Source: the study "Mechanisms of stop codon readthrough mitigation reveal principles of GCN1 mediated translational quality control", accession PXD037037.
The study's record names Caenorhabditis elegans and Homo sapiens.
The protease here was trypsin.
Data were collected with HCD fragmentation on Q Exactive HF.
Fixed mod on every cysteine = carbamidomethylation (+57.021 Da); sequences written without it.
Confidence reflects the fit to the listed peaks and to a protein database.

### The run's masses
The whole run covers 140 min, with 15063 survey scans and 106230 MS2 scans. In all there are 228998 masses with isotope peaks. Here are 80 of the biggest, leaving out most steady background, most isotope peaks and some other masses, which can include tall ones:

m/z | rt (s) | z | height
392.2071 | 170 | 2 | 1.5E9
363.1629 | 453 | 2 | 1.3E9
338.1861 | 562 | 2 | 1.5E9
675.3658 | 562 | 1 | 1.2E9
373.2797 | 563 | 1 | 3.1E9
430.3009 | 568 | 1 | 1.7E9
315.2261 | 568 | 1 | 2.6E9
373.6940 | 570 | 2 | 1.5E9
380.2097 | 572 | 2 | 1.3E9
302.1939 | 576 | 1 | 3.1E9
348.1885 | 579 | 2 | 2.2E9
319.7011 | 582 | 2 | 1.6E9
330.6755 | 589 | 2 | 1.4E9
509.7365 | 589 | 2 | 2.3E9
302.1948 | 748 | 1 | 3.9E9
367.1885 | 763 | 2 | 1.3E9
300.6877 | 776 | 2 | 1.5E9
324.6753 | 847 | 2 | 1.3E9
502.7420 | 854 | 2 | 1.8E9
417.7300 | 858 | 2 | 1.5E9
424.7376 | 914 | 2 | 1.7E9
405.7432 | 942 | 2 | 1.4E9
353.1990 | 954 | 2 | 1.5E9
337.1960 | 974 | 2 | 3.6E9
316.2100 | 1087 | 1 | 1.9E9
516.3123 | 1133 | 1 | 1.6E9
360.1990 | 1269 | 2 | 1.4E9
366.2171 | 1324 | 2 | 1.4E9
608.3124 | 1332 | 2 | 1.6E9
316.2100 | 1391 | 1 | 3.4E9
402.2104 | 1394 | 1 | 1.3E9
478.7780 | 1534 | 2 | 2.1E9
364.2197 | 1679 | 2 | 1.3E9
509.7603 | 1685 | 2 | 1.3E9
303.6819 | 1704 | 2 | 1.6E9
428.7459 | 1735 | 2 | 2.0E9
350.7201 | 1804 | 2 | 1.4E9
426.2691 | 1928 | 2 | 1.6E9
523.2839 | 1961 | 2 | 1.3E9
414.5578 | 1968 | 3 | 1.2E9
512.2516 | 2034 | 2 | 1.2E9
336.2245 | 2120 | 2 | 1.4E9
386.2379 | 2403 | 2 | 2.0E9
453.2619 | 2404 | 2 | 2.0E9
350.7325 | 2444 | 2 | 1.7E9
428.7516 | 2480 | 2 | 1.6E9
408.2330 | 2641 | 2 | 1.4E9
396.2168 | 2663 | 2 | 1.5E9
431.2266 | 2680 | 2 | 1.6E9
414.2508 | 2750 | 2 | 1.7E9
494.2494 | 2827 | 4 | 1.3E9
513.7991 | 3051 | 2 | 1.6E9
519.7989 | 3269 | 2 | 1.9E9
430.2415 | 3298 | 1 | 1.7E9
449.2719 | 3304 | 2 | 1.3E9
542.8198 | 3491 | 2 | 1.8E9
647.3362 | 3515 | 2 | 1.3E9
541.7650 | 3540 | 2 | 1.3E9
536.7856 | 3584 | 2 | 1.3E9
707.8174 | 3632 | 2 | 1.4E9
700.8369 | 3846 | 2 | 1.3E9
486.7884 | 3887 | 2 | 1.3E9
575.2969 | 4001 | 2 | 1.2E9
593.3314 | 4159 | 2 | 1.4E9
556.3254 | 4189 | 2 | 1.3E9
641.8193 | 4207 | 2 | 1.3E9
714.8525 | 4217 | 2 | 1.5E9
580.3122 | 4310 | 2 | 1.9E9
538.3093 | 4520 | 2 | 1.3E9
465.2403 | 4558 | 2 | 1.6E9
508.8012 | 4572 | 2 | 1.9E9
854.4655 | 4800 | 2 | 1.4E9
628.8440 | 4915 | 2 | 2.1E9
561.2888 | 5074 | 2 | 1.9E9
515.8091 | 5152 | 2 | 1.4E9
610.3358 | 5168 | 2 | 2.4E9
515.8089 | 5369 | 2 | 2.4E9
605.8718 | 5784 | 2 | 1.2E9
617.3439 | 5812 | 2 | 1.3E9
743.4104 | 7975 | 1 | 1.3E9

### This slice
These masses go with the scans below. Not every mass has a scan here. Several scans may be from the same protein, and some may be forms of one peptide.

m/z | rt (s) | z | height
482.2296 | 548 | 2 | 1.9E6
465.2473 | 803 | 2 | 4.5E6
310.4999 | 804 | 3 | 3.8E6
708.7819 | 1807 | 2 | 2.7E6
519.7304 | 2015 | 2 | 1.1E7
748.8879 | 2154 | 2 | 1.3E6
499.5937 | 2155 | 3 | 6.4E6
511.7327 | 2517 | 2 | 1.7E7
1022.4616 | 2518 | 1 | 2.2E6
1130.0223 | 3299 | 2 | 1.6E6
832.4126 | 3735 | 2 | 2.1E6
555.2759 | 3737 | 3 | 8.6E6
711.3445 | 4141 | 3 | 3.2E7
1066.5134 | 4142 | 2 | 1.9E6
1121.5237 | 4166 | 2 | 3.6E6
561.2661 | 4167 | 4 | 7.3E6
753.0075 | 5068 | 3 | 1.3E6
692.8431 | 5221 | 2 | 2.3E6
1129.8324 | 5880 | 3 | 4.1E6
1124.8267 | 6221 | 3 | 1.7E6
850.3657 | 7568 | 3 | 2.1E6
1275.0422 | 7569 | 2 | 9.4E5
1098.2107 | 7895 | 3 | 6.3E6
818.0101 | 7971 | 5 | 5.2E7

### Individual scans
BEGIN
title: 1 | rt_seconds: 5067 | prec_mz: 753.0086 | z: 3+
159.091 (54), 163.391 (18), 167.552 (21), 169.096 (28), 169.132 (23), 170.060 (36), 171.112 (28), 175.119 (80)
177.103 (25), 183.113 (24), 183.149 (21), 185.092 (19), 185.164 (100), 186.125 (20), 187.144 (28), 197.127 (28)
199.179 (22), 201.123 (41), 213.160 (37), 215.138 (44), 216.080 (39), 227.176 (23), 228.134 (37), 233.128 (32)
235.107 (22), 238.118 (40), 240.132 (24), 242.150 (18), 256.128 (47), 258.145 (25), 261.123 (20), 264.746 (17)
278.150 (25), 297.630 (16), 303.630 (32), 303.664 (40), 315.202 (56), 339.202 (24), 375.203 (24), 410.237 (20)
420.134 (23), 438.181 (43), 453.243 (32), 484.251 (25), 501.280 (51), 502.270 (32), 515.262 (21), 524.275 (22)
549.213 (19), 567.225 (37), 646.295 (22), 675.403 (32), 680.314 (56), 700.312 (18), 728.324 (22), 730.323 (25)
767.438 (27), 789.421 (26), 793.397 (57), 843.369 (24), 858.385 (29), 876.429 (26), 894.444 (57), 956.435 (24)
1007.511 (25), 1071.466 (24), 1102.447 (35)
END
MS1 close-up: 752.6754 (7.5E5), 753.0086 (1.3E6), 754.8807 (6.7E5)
Peptide: GQDRWSQEDM(+15.99)LTLLECMK isolated at M+1
Confidence in the match: very strong, 99%
Runners-up: none found
Protein: Nucleolar transcription factor 1 (UBTF, P17480, Homo sapiens)
Assigned peaks: immonium W 159.091, y2-17 261.123, y2 278.150, y3 438.181, y4-18 549.213, y4 567.225, y5 680.314, b6 730.323, y6 793.397, b7 858.385, y7-18 876.429, y7 894.444, y8 1007.511, b9 1102.447

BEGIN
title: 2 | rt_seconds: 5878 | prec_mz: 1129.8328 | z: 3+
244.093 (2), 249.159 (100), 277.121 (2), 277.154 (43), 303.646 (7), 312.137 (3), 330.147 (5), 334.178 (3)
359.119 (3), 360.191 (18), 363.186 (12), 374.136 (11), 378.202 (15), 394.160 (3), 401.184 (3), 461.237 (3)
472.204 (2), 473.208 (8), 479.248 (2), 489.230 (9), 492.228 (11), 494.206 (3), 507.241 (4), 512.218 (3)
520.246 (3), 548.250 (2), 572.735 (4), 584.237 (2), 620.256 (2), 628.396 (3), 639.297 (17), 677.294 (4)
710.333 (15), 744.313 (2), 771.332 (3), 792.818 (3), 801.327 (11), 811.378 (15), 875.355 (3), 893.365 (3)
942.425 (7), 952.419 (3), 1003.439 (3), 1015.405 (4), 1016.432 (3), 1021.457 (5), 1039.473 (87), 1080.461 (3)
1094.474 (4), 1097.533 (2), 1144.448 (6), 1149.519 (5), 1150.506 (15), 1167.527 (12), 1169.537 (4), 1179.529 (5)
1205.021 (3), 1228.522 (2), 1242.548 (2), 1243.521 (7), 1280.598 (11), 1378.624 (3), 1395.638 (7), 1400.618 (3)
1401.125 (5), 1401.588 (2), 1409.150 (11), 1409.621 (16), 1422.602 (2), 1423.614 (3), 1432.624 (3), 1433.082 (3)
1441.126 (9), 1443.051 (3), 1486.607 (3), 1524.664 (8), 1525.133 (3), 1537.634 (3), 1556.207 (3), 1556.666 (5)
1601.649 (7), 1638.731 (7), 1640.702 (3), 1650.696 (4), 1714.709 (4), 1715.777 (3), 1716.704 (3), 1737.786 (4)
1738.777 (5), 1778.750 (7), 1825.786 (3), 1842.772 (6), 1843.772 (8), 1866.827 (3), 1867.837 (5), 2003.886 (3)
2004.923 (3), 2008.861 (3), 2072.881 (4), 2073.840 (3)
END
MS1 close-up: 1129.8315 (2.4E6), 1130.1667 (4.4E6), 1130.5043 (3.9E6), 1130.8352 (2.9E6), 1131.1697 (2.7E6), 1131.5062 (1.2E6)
Peptide: YITEPEM(+15.99)VFEEHEVNEDIQPMTAFESEK
Confidence in the match: very strong, 99%
Runners-up: none found
Protein: G-rich sequence factor 1 (GRSF1, Q12849, Homo sapiens)
Assigned peaks: internal NE 244.093, a2 249.159, b2 277.154, internal PMT-18 312.137, internal PMT 330.147, internal NED 359.119, b3-18 360.191, y3 363.186, internal PEM(+15.99) 374.136, b3 378.202, internal PMTA 401.184, internal EVNE 472.204, a4 479.248, b4-18 489.230, y4 492.228, b4 507.241, y9^2+ 520.246, internal PMTAF 548.250, y5 639.297, internal PMTAFE 677.294, y6 710.333, y7 811.378, y8 942.425, y9-18 1021.457, y9 1039.473, y10-18 1149.519, y10-17 1150.506, y10 1167.527, y20^2+ 1205.021, y11 1280.598, y12-17 1378.624, y12 1395.638, y24-17^2+ 1432.624, y24^2+ 1441.126, y13 1524.664, b26^2+ 1556.666, y14 1638.731, b13 1650.696, y15 1737.786, y15 isotope 1738.777, y16 1866.827, y16 isotope 1867.837, y17 2003.886

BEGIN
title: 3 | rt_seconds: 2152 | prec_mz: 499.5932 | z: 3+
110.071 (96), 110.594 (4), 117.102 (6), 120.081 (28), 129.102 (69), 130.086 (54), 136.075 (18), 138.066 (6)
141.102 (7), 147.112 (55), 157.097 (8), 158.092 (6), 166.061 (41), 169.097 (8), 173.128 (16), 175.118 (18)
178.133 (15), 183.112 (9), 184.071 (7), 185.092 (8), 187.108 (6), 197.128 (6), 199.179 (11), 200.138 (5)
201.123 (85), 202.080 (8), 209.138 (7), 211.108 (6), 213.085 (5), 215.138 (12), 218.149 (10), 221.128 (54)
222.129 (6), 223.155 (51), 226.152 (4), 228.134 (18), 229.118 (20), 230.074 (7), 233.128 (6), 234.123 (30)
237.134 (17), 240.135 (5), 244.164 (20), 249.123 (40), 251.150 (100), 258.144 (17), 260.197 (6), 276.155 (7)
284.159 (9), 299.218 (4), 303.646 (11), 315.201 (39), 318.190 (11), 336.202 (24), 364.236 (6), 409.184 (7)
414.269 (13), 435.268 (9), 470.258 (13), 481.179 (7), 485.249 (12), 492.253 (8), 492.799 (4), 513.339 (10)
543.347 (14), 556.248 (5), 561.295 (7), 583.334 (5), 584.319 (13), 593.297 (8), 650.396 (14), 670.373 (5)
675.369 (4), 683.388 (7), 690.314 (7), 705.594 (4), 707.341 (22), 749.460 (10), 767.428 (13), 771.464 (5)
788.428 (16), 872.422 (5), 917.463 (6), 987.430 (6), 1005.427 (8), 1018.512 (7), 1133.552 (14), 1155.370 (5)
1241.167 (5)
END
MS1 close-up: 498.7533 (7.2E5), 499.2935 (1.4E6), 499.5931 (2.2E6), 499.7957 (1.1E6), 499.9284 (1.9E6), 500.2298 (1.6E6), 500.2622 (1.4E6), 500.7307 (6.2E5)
Peptide: LHIDTENLREEK
Confidence in the match: very strong, 99%
Runners-up: none found
Protein: Sarcolemmal membrane-associated protein (SLMAP, Q14BN4, Homo sapiens)
Assigned peaks: immonium H 110.071, y1-18 129.102, y1-17 130.086, y1 147.112, a2 223.155, b4^2+ 240.135, b2 251.150, y2-18 258.144, y2 276.155, b3 364.236, y4 561.295, y6 788.428, y7 917.463, y8 1018.512, y9 1133.552

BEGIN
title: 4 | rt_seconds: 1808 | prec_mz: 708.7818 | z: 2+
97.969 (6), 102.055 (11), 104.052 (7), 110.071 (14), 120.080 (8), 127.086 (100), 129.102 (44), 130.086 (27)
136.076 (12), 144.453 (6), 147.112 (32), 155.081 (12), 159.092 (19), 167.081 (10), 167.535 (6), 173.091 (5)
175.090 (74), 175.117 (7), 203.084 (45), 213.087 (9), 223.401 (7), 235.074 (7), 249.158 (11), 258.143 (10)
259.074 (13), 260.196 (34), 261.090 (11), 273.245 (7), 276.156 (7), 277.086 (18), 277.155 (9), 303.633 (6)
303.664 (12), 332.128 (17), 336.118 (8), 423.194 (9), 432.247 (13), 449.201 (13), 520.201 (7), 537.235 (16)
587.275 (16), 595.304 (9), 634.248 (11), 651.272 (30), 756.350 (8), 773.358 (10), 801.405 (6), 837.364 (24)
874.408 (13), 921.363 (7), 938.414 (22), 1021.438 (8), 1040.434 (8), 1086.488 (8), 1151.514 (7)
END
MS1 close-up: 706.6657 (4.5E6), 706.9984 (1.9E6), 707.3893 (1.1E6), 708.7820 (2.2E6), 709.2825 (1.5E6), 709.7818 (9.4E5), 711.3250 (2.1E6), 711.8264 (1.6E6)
Peptide: AMEM(+15.99)TWNNM(+15.99)EK
Confidence in the match: very strong, 99%
Runners-up: none found
Protein: Nucleolar transcription factor 1 (UBTF, P17480, Homo sapiens)
Assigned peaks: immonium E 102.055, immonium M 104.052, y1-18 129.102, y1-17 130.086, y1 147.112, immonium W 159.092, a2 175.090, b2 203.084, y2-18 258.143, internal EM(+15.99)-18 259.074, internal ME 261.090, y2 276.156, internal EM(+15.99) 277.086, b3 332.128, y3 423.194, y4-17 520.201, y4 537.235, y5-17 634.248, y5 651.272, y6-64 773.358, y6 837.364, y7-64 874.408, y7-17 921.363, y7 938.414, y8-64 1021.438

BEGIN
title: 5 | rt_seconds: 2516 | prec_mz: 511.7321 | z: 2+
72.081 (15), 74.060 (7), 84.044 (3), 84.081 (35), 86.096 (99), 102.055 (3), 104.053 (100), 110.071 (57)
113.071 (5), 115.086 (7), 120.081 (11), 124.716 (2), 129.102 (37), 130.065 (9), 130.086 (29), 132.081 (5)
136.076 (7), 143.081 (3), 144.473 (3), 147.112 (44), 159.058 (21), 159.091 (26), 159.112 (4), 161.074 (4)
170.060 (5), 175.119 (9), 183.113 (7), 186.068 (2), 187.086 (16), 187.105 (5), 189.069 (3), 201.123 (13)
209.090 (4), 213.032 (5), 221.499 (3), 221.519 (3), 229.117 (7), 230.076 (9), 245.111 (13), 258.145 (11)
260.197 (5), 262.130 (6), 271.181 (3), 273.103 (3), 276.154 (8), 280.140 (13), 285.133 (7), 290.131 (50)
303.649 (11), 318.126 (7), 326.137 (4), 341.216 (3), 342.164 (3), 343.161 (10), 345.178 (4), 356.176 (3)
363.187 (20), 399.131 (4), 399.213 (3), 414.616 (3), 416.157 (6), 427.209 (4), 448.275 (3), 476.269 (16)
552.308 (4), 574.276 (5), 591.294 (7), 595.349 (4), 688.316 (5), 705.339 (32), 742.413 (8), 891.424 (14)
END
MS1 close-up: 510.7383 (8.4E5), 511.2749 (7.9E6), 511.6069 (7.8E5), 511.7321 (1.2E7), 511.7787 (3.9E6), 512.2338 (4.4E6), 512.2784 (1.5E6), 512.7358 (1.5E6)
Peptide: MWNDLSEK
Confidence in the match: very strong, 99%
Runners-up: none found
Protein: Nucleolar transcription factor 1 (UBTF, P17480, Homo sapiens)
Assigned peaks: immonium E-18 84.044, immonium K-17 84.081, immonium L/I 86.096, immonium E 102.055, immonium M 104.053, y1-18 129.102, y1-17 130.086, y1 147.112, immonium W 159.091, internal LS-18 183.113, internal LS 201.123, internal DL 229.117, internal ND 230.076, y2-18 258.145, y2 276.154, a2 290.131, b2 318.126, internal NDL 343.161, y3-18 345.178, y3 363.187, internal WND 416.157, y4 476.269, y5 591.294, y6-17 688.316, y6 705.339, y7 891.424
Likely co-fragmented peptide: AAHFFSTLK [z=2] - b2 143.081, y2 260.197, b3 280.140, b4 427.209, y4 448.275, b5 574.276, y6 742.413

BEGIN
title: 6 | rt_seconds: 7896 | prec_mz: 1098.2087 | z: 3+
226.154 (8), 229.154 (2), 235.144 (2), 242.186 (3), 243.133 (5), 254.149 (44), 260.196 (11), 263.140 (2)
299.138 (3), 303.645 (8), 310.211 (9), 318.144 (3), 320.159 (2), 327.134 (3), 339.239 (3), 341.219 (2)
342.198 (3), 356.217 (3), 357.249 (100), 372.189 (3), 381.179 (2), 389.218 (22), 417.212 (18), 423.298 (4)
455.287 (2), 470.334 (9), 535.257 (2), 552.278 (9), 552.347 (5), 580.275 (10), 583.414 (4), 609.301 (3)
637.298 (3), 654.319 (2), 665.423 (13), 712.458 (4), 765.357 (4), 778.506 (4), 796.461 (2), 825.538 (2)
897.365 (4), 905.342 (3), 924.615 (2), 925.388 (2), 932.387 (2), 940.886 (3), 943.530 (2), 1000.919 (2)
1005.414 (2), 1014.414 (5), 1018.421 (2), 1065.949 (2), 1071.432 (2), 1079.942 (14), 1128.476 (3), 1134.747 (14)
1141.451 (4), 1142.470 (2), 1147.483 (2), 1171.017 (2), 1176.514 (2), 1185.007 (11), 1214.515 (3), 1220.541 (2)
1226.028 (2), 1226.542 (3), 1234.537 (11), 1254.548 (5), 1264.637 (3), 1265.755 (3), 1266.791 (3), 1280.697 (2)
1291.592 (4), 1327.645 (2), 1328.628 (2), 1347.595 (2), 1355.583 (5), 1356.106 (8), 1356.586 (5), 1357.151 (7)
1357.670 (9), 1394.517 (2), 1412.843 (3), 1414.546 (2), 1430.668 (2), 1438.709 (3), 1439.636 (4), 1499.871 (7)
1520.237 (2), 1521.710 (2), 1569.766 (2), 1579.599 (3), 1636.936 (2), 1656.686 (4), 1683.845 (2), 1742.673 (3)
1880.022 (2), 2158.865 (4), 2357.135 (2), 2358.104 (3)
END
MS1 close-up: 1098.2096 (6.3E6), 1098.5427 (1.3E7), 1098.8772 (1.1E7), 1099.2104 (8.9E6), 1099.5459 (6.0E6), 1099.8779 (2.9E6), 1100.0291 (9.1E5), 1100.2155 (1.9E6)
Peptide: no peptide assigned

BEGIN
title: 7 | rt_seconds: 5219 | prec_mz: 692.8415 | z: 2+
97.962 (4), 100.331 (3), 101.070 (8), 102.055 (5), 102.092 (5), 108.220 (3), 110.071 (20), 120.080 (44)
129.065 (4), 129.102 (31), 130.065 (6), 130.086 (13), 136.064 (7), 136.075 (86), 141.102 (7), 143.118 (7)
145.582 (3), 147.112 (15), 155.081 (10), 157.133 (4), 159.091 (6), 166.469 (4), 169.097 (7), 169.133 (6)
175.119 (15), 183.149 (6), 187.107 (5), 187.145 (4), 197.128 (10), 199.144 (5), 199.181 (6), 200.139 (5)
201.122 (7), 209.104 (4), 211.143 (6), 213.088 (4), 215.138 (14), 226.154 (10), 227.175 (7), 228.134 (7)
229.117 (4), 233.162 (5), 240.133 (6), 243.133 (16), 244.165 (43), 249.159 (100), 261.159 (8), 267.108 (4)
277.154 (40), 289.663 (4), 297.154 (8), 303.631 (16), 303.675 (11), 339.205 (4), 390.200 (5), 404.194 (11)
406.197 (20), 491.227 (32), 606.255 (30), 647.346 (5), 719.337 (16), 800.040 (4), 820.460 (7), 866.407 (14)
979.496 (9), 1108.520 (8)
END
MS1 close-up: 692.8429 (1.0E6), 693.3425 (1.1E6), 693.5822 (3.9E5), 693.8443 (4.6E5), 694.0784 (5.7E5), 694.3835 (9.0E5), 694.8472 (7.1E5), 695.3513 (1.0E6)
Peptide: YIELFLN(+0.98)SCPK
Confidence in the match: very strong, 99%
Runners-up: none found
Protein: G-rich sequence factor 1 (GRSF1, Q12849, Homo sapiens)
Assigned peaks: immonium E 102.055, immonium F 120.080, y1-18 129.102, y1-17 130.086, immonium Y 136.075, y1 147.112, internal LN(+0.98)-28 201.122, internal IE-28 215.138, y2-18 226.154, internal LN(+0.98) 229.117, internal IE 243.133, y2 244.165, a2 249.159, internal LF 261.159, b2 277.154, y5^2+ 303.631, internal ELF 390.200, y3 404.194, b3 406.197, y4 491.227, y5 606.255, y6 719.337, y7 866.407, y8 979.496

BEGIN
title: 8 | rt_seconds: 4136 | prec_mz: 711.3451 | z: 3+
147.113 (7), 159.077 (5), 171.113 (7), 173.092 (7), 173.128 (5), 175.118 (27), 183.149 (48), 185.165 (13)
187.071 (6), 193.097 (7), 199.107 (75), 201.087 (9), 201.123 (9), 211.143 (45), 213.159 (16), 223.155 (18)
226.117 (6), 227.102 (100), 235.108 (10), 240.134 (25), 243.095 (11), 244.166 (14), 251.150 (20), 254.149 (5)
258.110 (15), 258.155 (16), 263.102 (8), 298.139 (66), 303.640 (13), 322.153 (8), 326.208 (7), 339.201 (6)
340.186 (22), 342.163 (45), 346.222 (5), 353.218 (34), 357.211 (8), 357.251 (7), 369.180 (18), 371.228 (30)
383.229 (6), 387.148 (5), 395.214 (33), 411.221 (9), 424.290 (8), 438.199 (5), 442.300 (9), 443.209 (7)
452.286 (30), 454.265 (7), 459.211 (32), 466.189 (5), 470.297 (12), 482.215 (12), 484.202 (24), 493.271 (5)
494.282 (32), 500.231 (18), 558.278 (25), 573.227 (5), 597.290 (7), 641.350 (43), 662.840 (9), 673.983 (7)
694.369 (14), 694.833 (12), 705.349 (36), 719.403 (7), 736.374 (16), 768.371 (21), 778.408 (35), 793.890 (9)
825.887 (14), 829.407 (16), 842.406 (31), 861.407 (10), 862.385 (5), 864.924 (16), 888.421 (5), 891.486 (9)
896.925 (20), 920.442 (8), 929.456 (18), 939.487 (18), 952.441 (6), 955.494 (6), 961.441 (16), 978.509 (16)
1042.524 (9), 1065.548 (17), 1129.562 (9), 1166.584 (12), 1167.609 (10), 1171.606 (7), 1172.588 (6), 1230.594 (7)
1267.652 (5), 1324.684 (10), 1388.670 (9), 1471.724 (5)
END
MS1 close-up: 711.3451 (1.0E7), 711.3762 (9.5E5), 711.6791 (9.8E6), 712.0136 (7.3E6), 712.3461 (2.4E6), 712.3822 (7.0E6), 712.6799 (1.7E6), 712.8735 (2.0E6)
Peptide: LPEAADFGTTSSLHFVHM(+15.99)R
Confidence in the match: very strong, 99%
Runners-up: none found
Protein: G-rich sequence factor 1 (GRSF1, Q12849, Homo sapiens)
Assigned peaks: y1 175.118, a2 183.149, b2 211.143, y2-64 258.155, internal PEA 298.139, y2 322.153, b3 340.186, a4 383.229, internal EAAD 387.148, y3-64 395.214, b4 411.221, y3 459.211, internal PEAAD 484.202, y4-64 494.282, y4 558.278, b6 597.290, y5-64 641.350, y12-64^2+ 662.840, y12^2+ 694.833, y5 705.349, y13-64^2+ 736.374, y13^2+ 768.371, y6-64 778.408, y14-64^2+ 793.890, y14^2+ 825.887, y15-64^2+ 829.407, y6 842.406, y15^2+ 861.407, y16-64^2+ 864.924, y16-17^2+ 888.421, y7-64 891.486, y16^2+ 896.925, y17-18^2+ 952.441, y7 955.494, y17^2+ 961.441, y8 1042.524, y9 1129.562, y10 1230.594, y11-64 1267.652, y12 1388.670

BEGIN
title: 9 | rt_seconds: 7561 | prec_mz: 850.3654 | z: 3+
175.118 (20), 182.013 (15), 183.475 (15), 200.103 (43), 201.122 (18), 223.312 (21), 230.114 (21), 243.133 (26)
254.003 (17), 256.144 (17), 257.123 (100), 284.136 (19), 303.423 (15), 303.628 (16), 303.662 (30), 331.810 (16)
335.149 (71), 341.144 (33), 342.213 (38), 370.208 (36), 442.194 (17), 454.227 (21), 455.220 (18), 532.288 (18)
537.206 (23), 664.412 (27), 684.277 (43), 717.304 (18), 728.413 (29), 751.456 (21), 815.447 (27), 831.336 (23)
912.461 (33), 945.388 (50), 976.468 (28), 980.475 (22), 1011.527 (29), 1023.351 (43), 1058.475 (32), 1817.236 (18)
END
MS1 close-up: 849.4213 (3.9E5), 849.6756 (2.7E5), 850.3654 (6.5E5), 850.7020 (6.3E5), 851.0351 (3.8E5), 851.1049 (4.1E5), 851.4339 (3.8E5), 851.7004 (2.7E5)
Peptide: AQGLPWSCTM(+15.99)EDVLNFFSDCR
Confidence in the match: very strong, 99%
Runners-up: none found
Protein: G-rich sequence factor 1 (GRSF1, Q12849, Homo sapiens)
Assigned peaks: y1 175.118, b2 200.103, b3 257.123, y2 335.149, a4 342.213, b4 370.208, y4 537.206, y5 684.277, y6 831.336, y7 945.388, y8 1058.475

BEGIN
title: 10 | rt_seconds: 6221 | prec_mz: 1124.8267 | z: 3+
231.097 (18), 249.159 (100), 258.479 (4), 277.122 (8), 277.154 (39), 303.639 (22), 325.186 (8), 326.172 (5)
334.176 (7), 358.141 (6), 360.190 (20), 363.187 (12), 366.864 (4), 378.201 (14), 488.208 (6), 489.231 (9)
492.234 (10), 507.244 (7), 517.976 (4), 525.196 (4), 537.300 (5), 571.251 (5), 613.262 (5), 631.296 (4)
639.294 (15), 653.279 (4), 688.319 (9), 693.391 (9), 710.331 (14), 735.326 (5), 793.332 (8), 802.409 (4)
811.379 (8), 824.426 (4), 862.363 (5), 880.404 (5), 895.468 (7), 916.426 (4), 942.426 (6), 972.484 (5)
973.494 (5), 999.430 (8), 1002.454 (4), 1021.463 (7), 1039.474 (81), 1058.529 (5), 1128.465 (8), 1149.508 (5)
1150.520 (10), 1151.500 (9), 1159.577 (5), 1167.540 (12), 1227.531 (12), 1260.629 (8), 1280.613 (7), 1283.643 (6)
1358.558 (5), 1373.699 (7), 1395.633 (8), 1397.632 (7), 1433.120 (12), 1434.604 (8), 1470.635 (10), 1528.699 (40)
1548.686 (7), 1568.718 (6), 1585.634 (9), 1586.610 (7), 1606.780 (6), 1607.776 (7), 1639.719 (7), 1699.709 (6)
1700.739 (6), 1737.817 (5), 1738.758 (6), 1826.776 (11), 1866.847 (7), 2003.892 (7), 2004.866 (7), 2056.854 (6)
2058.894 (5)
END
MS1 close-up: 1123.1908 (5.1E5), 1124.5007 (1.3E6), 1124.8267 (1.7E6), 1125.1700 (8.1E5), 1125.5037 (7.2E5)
Peptide: YITEPEMVFEEHEVNEDIQPMTAFESEK isolated at M+1
Confidence in the match: moderate, 75%
Runners-up: YITEPEMVFEEHEVN(+0.98)EDIQPMTAFESEK [very weak, 5%]; other [very weak, 20%]
The 1 Da shift has two readings: isotope or deamidation.
Protein: G-rich sequence factor 1 (GRSF1, Q12849, Homo sapiens)
Assigned peaks for the leading candidate: internal TE 231.097, a2 249.159, b2 277.154, internal PEM 358.141, b3-18 360.190, y3 363.187, b3 378.201, b4-18 489.231, y4 492.234, b4 507.244, internal EEHE 525.196, y5 639.294, y6 710.331, y7 811.379, y8 942.426, y17^2+ 1002.454, y9-18 1021.463, y9 1039.474, y10-18 1149.508, y10-17 1150.520, y10 1167.540, y11 1280.613, y12 1395.633, y24^2+ 1433.120, b26^2+ 1548.686, y15 1737.817, y16 1866.847, y17 2003.892

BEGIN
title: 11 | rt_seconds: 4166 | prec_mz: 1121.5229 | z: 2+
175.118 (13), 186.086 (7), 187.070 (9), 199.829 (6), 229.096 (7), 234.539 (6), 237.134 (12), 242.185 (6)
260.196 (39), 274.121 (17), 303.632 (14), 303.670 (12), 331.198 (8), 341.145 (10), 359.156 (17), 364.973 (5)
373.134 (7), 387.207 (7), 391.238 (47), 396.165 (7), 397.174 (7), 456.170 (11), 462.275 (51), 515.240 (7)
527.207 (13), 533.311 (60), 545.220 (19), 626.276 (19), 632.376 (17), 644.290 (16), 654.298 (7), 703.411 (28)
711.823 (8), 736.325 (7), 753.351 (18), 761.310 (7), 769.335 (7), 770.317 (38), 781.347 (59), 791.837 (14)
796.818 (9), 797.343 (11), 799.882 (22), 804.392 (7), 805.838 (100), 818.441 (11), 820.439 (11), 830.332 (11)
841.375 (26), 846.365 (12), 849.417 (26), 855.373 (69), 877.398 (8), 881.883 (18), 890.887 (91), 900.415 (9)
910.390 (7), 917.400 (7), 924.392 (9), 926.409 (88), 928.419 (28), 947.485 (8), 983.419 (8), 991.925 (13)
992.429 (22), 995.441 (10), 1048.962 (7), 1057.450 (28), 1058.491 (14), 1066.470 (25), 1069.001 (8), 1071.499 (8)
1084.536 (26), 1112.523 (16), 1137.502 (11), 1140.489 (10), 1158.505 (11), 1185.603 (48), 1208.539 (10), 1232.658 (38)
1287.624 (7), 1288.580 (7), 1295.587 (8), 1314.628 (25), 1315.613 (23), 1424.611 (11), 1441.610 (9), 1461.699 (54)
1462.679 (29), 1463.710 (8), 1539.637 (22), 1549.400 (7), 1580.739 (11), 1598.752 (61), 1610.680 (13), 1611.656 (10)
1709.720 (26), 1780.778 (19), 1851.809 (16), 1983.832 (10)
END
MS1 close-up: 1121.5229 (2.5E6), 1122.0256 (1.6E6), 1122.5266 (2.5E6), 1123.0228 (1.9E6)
Peptide: ATGEADVHFETHEDAVAAMLK
Confidence in the match: very strong, 99%
Runners-up: none found
Protein: G-rich sequence factor 1 (GRSF1, Q12849, Homo sapiens)
Assigned peaks: internal GE 187.070, internal VH 237.134, y2-18 242.185, y2 260.196, internal AAM 274.121, b4-18 341.145, b4 359.156, internal GEAD 373.134, internal AAML 387.207, y3 391.238, y4 462.275, b6-18 527.207, y5 533.311, b6 545.220, b7-18 626.276, y6 632.376, b7 644.290, y7 703.411, a8 753.351, b14-18^2+ 761.310, b14^2+ 770.317, b8 781.347, y14^2+ 799.882, b15^2+ 805.838, y8 818.441, b16-18^2+ 846.365, y15^2+ 849.417, b16^2+ 855.373, b17-18^2+ 881.883, b17^2+ 890.887, a9 900.415, b9-18 910.390, b18-18^2+ 917.400, b18^2+ 926.409, b9 928.419, y9 947.485, b19^2+ 991.925, b19^2+ isotope 992.429, b10 1057.450, y10 1084.536, prec-18^2+ 1112.523, b11-18 1140.489, b11 1158.505, y11 1185.603, y12 1314.628, b13 1424.611, y13 1461.699, b14 1539.637, y14-18 1580.739, y14 1598.752, b15 1610.680, b16 1709.720, b17 1780.778, b18 1851.809

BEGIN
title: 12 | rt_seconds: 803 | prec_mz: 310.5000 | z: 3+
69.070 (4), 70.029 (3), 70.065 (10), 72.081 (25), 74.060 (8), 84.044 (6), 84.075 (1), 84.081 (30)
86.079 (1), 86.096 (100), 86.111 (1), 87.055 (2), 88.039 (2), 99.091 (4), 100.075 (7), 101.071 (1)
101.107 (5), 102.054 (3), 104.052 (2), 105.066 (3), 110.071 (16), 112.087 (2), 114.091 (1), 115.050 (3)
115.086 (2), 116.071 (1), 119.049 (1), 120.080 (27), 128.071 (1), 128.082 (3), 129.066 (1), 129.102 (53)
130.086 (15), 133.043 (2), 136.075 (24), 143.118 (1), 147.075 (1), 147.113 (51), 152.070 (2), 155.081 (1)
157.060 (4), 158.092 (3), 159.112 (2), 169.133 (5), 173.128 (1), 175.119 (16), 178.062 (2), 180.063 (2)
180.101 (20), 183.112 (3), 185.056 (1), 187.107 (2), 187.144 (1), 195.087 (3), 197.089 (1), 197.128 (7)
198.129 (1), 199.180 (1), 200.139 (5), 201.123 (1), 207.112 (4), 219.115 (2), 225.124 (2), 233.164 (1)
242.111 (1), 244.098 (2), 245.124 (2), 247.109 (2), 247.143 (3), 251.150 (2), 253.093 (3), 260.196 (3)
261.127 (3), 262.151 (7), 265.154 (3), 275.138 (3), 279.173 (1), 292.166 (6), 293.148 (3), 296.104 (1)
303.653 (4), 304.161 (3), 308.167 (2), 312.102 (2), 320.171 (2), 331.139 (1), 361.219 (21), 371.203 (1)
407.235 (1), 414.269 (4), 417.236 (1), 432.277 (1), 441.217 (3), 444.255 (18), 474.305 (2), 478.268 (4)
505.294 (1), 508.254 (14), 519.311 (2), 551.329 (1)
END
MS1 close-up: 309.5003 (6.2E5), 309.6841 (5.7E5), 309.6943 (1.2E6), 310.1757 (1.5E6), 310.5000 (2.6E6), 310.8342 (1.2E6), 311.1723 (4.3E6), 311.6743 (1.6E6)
Peptide: SNLHAM(+15.99)IK
Confidence in the match: very strong, 98%
Runners-up: none found
Protein: Pre-mRNA-processing factor 40 homolog A (PRPF40A, O75400, Homo sapiens)
Assigned peaks: y1^2+ 74.060, immonium K-17 84.081, immonium L/I 86.096, immonium N 87.055, immonium K 101.107, immonium M 104.052, immonium H 110.071, y1-18 129.102, y1-17 130.086, y1 147.113, b2-17 185.056, y2 260.196, y5^2+ 308.167, y3 407.235, y4-64 414.269, y4 478.268, y5-64 551.329

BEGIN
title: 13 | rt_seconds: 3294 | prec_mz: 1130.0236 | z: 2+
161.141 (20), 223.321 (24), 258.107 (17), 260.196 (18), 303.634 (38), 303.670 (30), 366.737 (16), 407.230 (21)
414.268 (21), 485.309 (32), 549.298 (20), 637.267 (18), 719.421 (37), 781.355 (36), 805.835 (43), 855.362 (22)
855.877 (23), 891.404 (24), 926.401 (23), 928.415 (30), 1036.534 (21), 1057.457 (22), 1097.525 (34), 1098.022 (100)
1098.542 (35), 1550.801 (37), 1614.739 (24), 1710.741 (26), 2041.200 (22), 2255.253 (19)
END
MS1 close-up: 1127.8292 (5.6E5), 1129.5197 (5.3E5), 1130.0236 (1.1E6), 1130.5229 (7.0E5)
Peptide: ATGEADVHFETHEDAVAAM(+15.99)LK isolated at M+1
Confidence in the match: strong, 90%
Runners-up: none found
Protein: G-rich sequence factor 1 (GRSF1, Q12849, Homo sapiens)
Assigned peaks: internal GEA 258.107, y2 260.196, y3 407.230, y4-64 414.268, y5-64 485.309, y5 549.298, y7 719.421, b8 781.355, b15^2+ 805.835, b16^2+ 855.362, b18^2+ 926.401, b9 928.415, y10-64 1036.534, b10 1057.457, prec-64^2+ 1097.525, prec-64^2+ isotope 1098.022, y14 1614.739

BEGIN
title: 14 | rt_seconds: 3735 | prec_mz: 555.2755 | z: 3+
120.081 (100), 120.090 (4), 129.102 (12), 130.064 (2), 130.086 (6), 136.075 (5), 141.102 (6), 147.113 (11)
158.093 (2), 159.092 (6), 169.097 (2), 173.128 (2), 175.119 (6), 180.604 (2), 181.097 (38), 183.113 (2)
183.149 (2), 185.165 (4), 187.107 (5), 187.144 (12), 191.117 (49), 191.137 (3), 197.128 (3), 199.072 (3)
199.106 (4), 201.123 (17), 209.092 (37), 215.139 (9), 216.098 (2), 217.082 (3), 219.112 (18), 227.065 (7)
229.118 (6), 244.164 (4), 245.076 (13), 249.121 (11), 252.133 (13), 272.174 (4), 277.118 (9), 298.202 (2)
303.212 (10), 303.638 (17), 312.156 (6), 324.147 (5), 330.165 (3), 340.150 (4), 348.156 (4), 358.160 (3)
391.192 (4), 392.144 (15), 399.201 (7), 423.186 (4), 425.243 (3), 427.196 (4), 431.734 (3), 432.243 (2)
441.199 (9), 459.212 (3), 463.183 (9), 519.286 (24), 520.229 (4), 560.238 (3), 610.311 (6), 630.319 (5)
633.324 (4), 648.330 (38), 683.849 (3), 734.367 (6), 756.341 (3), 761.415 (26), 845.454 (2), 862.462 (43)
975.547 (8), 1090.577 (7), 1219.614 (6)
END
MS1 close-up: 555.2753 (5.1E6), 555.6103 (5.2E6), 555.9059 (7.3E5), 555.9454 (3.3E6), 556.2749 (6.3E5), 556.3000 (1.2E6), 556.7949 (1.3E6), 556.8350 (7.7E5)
Peptide: EPAFEDITLESERK
Confidence in the match: very strong, 99%
Runners-up: none found
Protein: Pre-mRNA-processing factor 40 homolog A (PRPF40A, O75400, Homo sapiens)
Assigned peaks: immonium F 120.081, y1-18 129.102, y1-17 130.086, internal PA-28 141.102, y1 147.113, internal PA 169.097, internal IT-28 187.144, internal AF-28 191.117, internal IT-18 197.128, internal ES-18 199.072, a2 199.106, internal DI-28 201.123, b2-18 209.092, internal IT 215.139, internal ES 217.082, internal AF 219.112, internal ED-18 227.065, internal DI 229.118, internal ED 245.076, internal FE-28 249.121, internal FE 277.118, y2 303.212, internal DIT-18 312.156, internal DIT 330.165, internal EDI-18 340.150, internal AFE 348.156, internal EDI 358.160, internal FED 392.144, b4-18 427.196, y7^2+ 431.734, internal AFED 463.183, y4 519.286, internal PAFED 560.238, y10^2+ 610.311, y5-18 630.319, y5 648.330, y11^2+ 683.849, y6 761.415, y7 862.462, y8 975.547, y9 1090.577, y10 1219.614

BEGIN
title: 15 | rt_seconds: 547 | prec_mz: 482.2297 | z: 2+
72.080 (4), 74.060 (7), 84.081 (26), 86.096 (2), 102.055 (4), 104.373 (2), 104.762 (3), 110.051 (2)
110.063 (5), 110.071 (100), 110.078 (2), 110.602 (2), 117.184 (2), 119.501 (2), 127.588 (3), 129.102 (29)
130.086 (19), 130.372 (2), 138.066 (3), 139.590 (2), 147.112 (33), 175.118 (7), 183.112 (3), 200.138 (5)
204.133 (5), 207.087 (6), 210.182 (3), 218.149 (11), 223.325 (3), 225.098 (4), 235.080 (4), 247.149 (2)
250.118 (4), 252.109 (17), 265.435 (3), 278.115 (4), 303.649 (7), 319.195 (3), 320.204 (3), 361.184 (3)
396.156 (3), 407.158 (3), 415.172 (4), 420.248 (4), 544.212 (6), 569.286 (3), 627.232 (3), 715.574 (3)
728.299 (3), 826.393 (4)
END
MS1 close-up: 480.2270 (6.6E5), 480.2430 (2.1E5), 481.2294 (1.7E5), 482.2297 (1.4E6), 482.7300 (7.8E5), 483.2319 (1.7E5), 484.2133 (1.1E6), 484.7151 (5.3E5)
Peptide: HNYETTAK
Confidence in the match: very strong, 99%
Runners-up: none found
Protein: Sarcolemmal membrane-associated protein (SLMAP, Q14BN4, Homo sapiens)
Assigned peaks: immonium T 74.060, immonium K-17 84.081, immonium E 102.055, immonium H 110.071, y1-18 129.102, y1-17 130.086, y1 147.112, y2-18 200.138, y2 218.149, b2-17 235.080, internal NY-28 250.118, b2 252.109, internal NY 278.115, y3 319.195, internal NYE 407.158, b3 415.172, y4 420.248, b4 544.212, b6-18 728.299, y7 826.393

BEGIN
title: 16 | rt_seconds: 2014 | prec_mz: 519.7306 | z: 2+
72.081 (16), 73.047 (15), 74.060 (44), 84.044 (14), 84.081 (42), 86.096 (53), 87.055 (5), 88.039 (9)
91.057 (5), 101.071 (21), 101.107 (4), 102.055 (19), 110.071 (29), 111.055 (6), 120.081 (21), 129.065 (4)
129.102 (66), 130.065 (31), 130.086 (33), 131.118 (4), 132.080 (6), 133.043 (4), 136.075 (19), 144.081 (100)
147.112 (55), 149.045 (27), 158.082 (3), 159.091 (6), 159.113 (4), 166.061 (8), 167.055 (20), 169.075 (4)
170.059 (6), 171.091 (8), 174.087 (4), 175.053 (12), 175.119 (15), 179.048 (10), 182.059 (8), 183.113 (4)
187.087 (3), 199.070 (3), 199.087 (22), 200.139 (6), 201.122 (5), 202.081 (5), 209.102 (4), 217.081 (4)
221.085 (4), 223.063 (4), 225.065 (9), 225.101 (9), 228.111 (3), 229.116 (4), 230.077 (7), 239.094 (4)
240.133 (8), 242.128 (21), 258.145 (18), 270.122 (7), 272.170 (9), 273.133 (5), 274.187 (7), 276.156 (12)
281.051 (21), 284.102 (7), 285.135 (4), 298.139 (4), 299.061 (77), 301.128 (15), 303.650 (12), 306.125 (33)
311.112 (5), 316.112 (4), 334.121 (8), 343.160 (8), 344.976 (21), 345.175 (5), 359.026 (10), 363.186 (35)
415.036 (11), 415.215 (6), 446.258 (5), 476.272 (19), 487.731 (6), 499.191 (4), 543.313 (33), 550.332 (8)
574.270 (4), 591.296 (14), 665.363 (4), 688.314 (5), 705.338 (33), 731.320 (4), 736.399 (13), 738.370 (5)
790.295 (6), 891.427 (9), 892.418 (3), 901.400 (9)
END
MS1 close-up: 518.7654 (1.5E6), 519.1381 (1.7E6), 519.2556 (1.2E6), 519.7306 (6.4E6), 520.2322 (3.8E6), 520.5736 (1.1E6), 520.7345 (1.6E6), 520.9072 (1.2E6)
Compared with scan 5, the neutral mass is about 16.00 Da heavier. Shared peaks include scan 5's y1, y2, y3, y4, y5, y6 and y7. Shifted by that mass: scan 5's b2 to 334.121.
Peptide: M(+15.99)WNDLSEK
Confidence in the match: very strong, 99%
Runners-up: none found
Protein: Nucleolar transcription factor 1 (UBTF, P17480, Homo sapiens)
Assigned peaks: immonium E-18 84.044, immonium K-17 84.081, immonium L/I 86.096, immonium N 87.055, immonium D 88.039, immonium K 101.107, immonium E 102.055, y1-18 129.102, y1-17 130.086, y1 147.112, immonium W 159.091, y2-18 258.145, b2-64 270.122, y2 276.156, a2 306.125, b2-18 316.112, b2 334.121, internal NDL 343.160, y3-18 345.175, y3 363.186, y4 476.272, prec-64^2+ 487.731, b4-64 499.191, y5-17 574.270, y5 591.296, y6-17 688.314, y6 705.338, y7 891.427

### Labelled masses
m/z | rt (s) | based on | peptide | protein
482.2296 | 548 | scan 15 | HNYETTAK | SLMAP
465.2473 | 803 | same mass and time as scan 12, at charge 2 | SNLHAM(+15.99)IK | PRPF40A
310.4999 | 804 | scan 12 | SNLHAM(+15.99)IK | PRPF40A
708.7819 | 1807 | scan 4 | AMEM(+15.99)TWNNM(+15.99)EK | UBTF
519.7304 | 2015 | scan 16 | M(+15.99)WNDLSEK | UBTF
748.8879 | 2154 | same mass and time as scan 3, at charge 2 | LHIDTENLREEK | SLMAP
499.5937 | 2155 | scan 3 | LHIDTENLREEK | SLMAP
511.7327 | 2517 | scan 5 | MWNDLSEK | UBTF
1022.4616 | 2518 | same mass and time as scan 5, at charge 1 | MWNDLSEK | UBTF
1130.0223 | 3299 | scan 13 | ATGEADVHFETHEDAVAAM(+15.99)LK isolated at M+1 | GRSF1
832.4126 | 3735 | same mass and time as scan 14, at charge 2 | EPAFEDITLESERK | PRPF40A
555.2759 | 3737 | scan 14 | EPAFEDITLESERK | PRPF40A
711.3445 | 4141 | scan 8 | LPEAADFGTTSSLHFVHM(+15.99)R | GRSF1
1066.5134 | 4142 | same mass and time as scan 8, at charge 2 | LPEAADFGTTSSLHFVHM(+15.99)R | GRSF1
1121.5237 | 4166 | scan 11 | ATGEADVHFETHEDAVAAMLK | GRSF1
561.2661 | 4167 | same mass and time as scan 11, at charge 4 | ATGEADVHFETHEDAVAAMLK | GRSF1
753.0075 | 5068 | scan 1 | GQDRWSQEDM(+15.99)LTLLECMK isolated at M+1 | UBTF
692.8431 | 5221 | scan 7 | YIELFLN(+0.98)SCPK | GRSF1
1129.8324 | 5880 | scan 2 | YITEPEM(+15.99)VFEEHEVNEDIQPMTAFESEK | GRSF1
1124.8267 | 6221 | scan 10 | YITEPEMVFEEHEVNEDIQPMTAFESEK isolated at M+1 (uncertain) | GRSF1
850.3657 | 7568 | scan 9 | AQGLPWSCTM(+15.99)EDVLNFFSDCR | GRSF1
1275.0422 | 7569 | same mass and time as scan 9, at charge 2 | AQGLPWSCTM(+15.99)EDVLNFFSDCR | GRSF1
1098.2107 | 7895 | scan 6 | unknown | -
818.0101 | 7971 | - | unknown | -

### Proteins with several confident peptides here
- Scans 1, 4, 5 and 16: 3 peptides of Nucleolar transcription factor 1 (UBTF, P17480, Homo sapiens). These scans cover residues 18-35, 444-451 and 514-524 of its 764 residues.
- Scans 2, 7, 8, 9, 10, 11 and 13: 5 peptides of G-rich sequence factor 1 (GRSF1, Q12849, Homo sapiens). These scans cover residues 154-174, 349-376, 388-406, 439-459 and 468-478 of its 480 residues.
- Scans 3 and 15: 2 peptides of Sarcolemmal membrane-associated protein (SLMAP, Q14BN4, Homo sapiens). These scans cover residues 248-255 and 555-566 of its 828 residues.
- Scans 12 and 14: 2 peptides of Pre-mRNA-processing factor 40 homolog A (PRPF40A, O75400, Homo sapiens). These scans cover residues 234-241 and 777-790 of its 957 residues.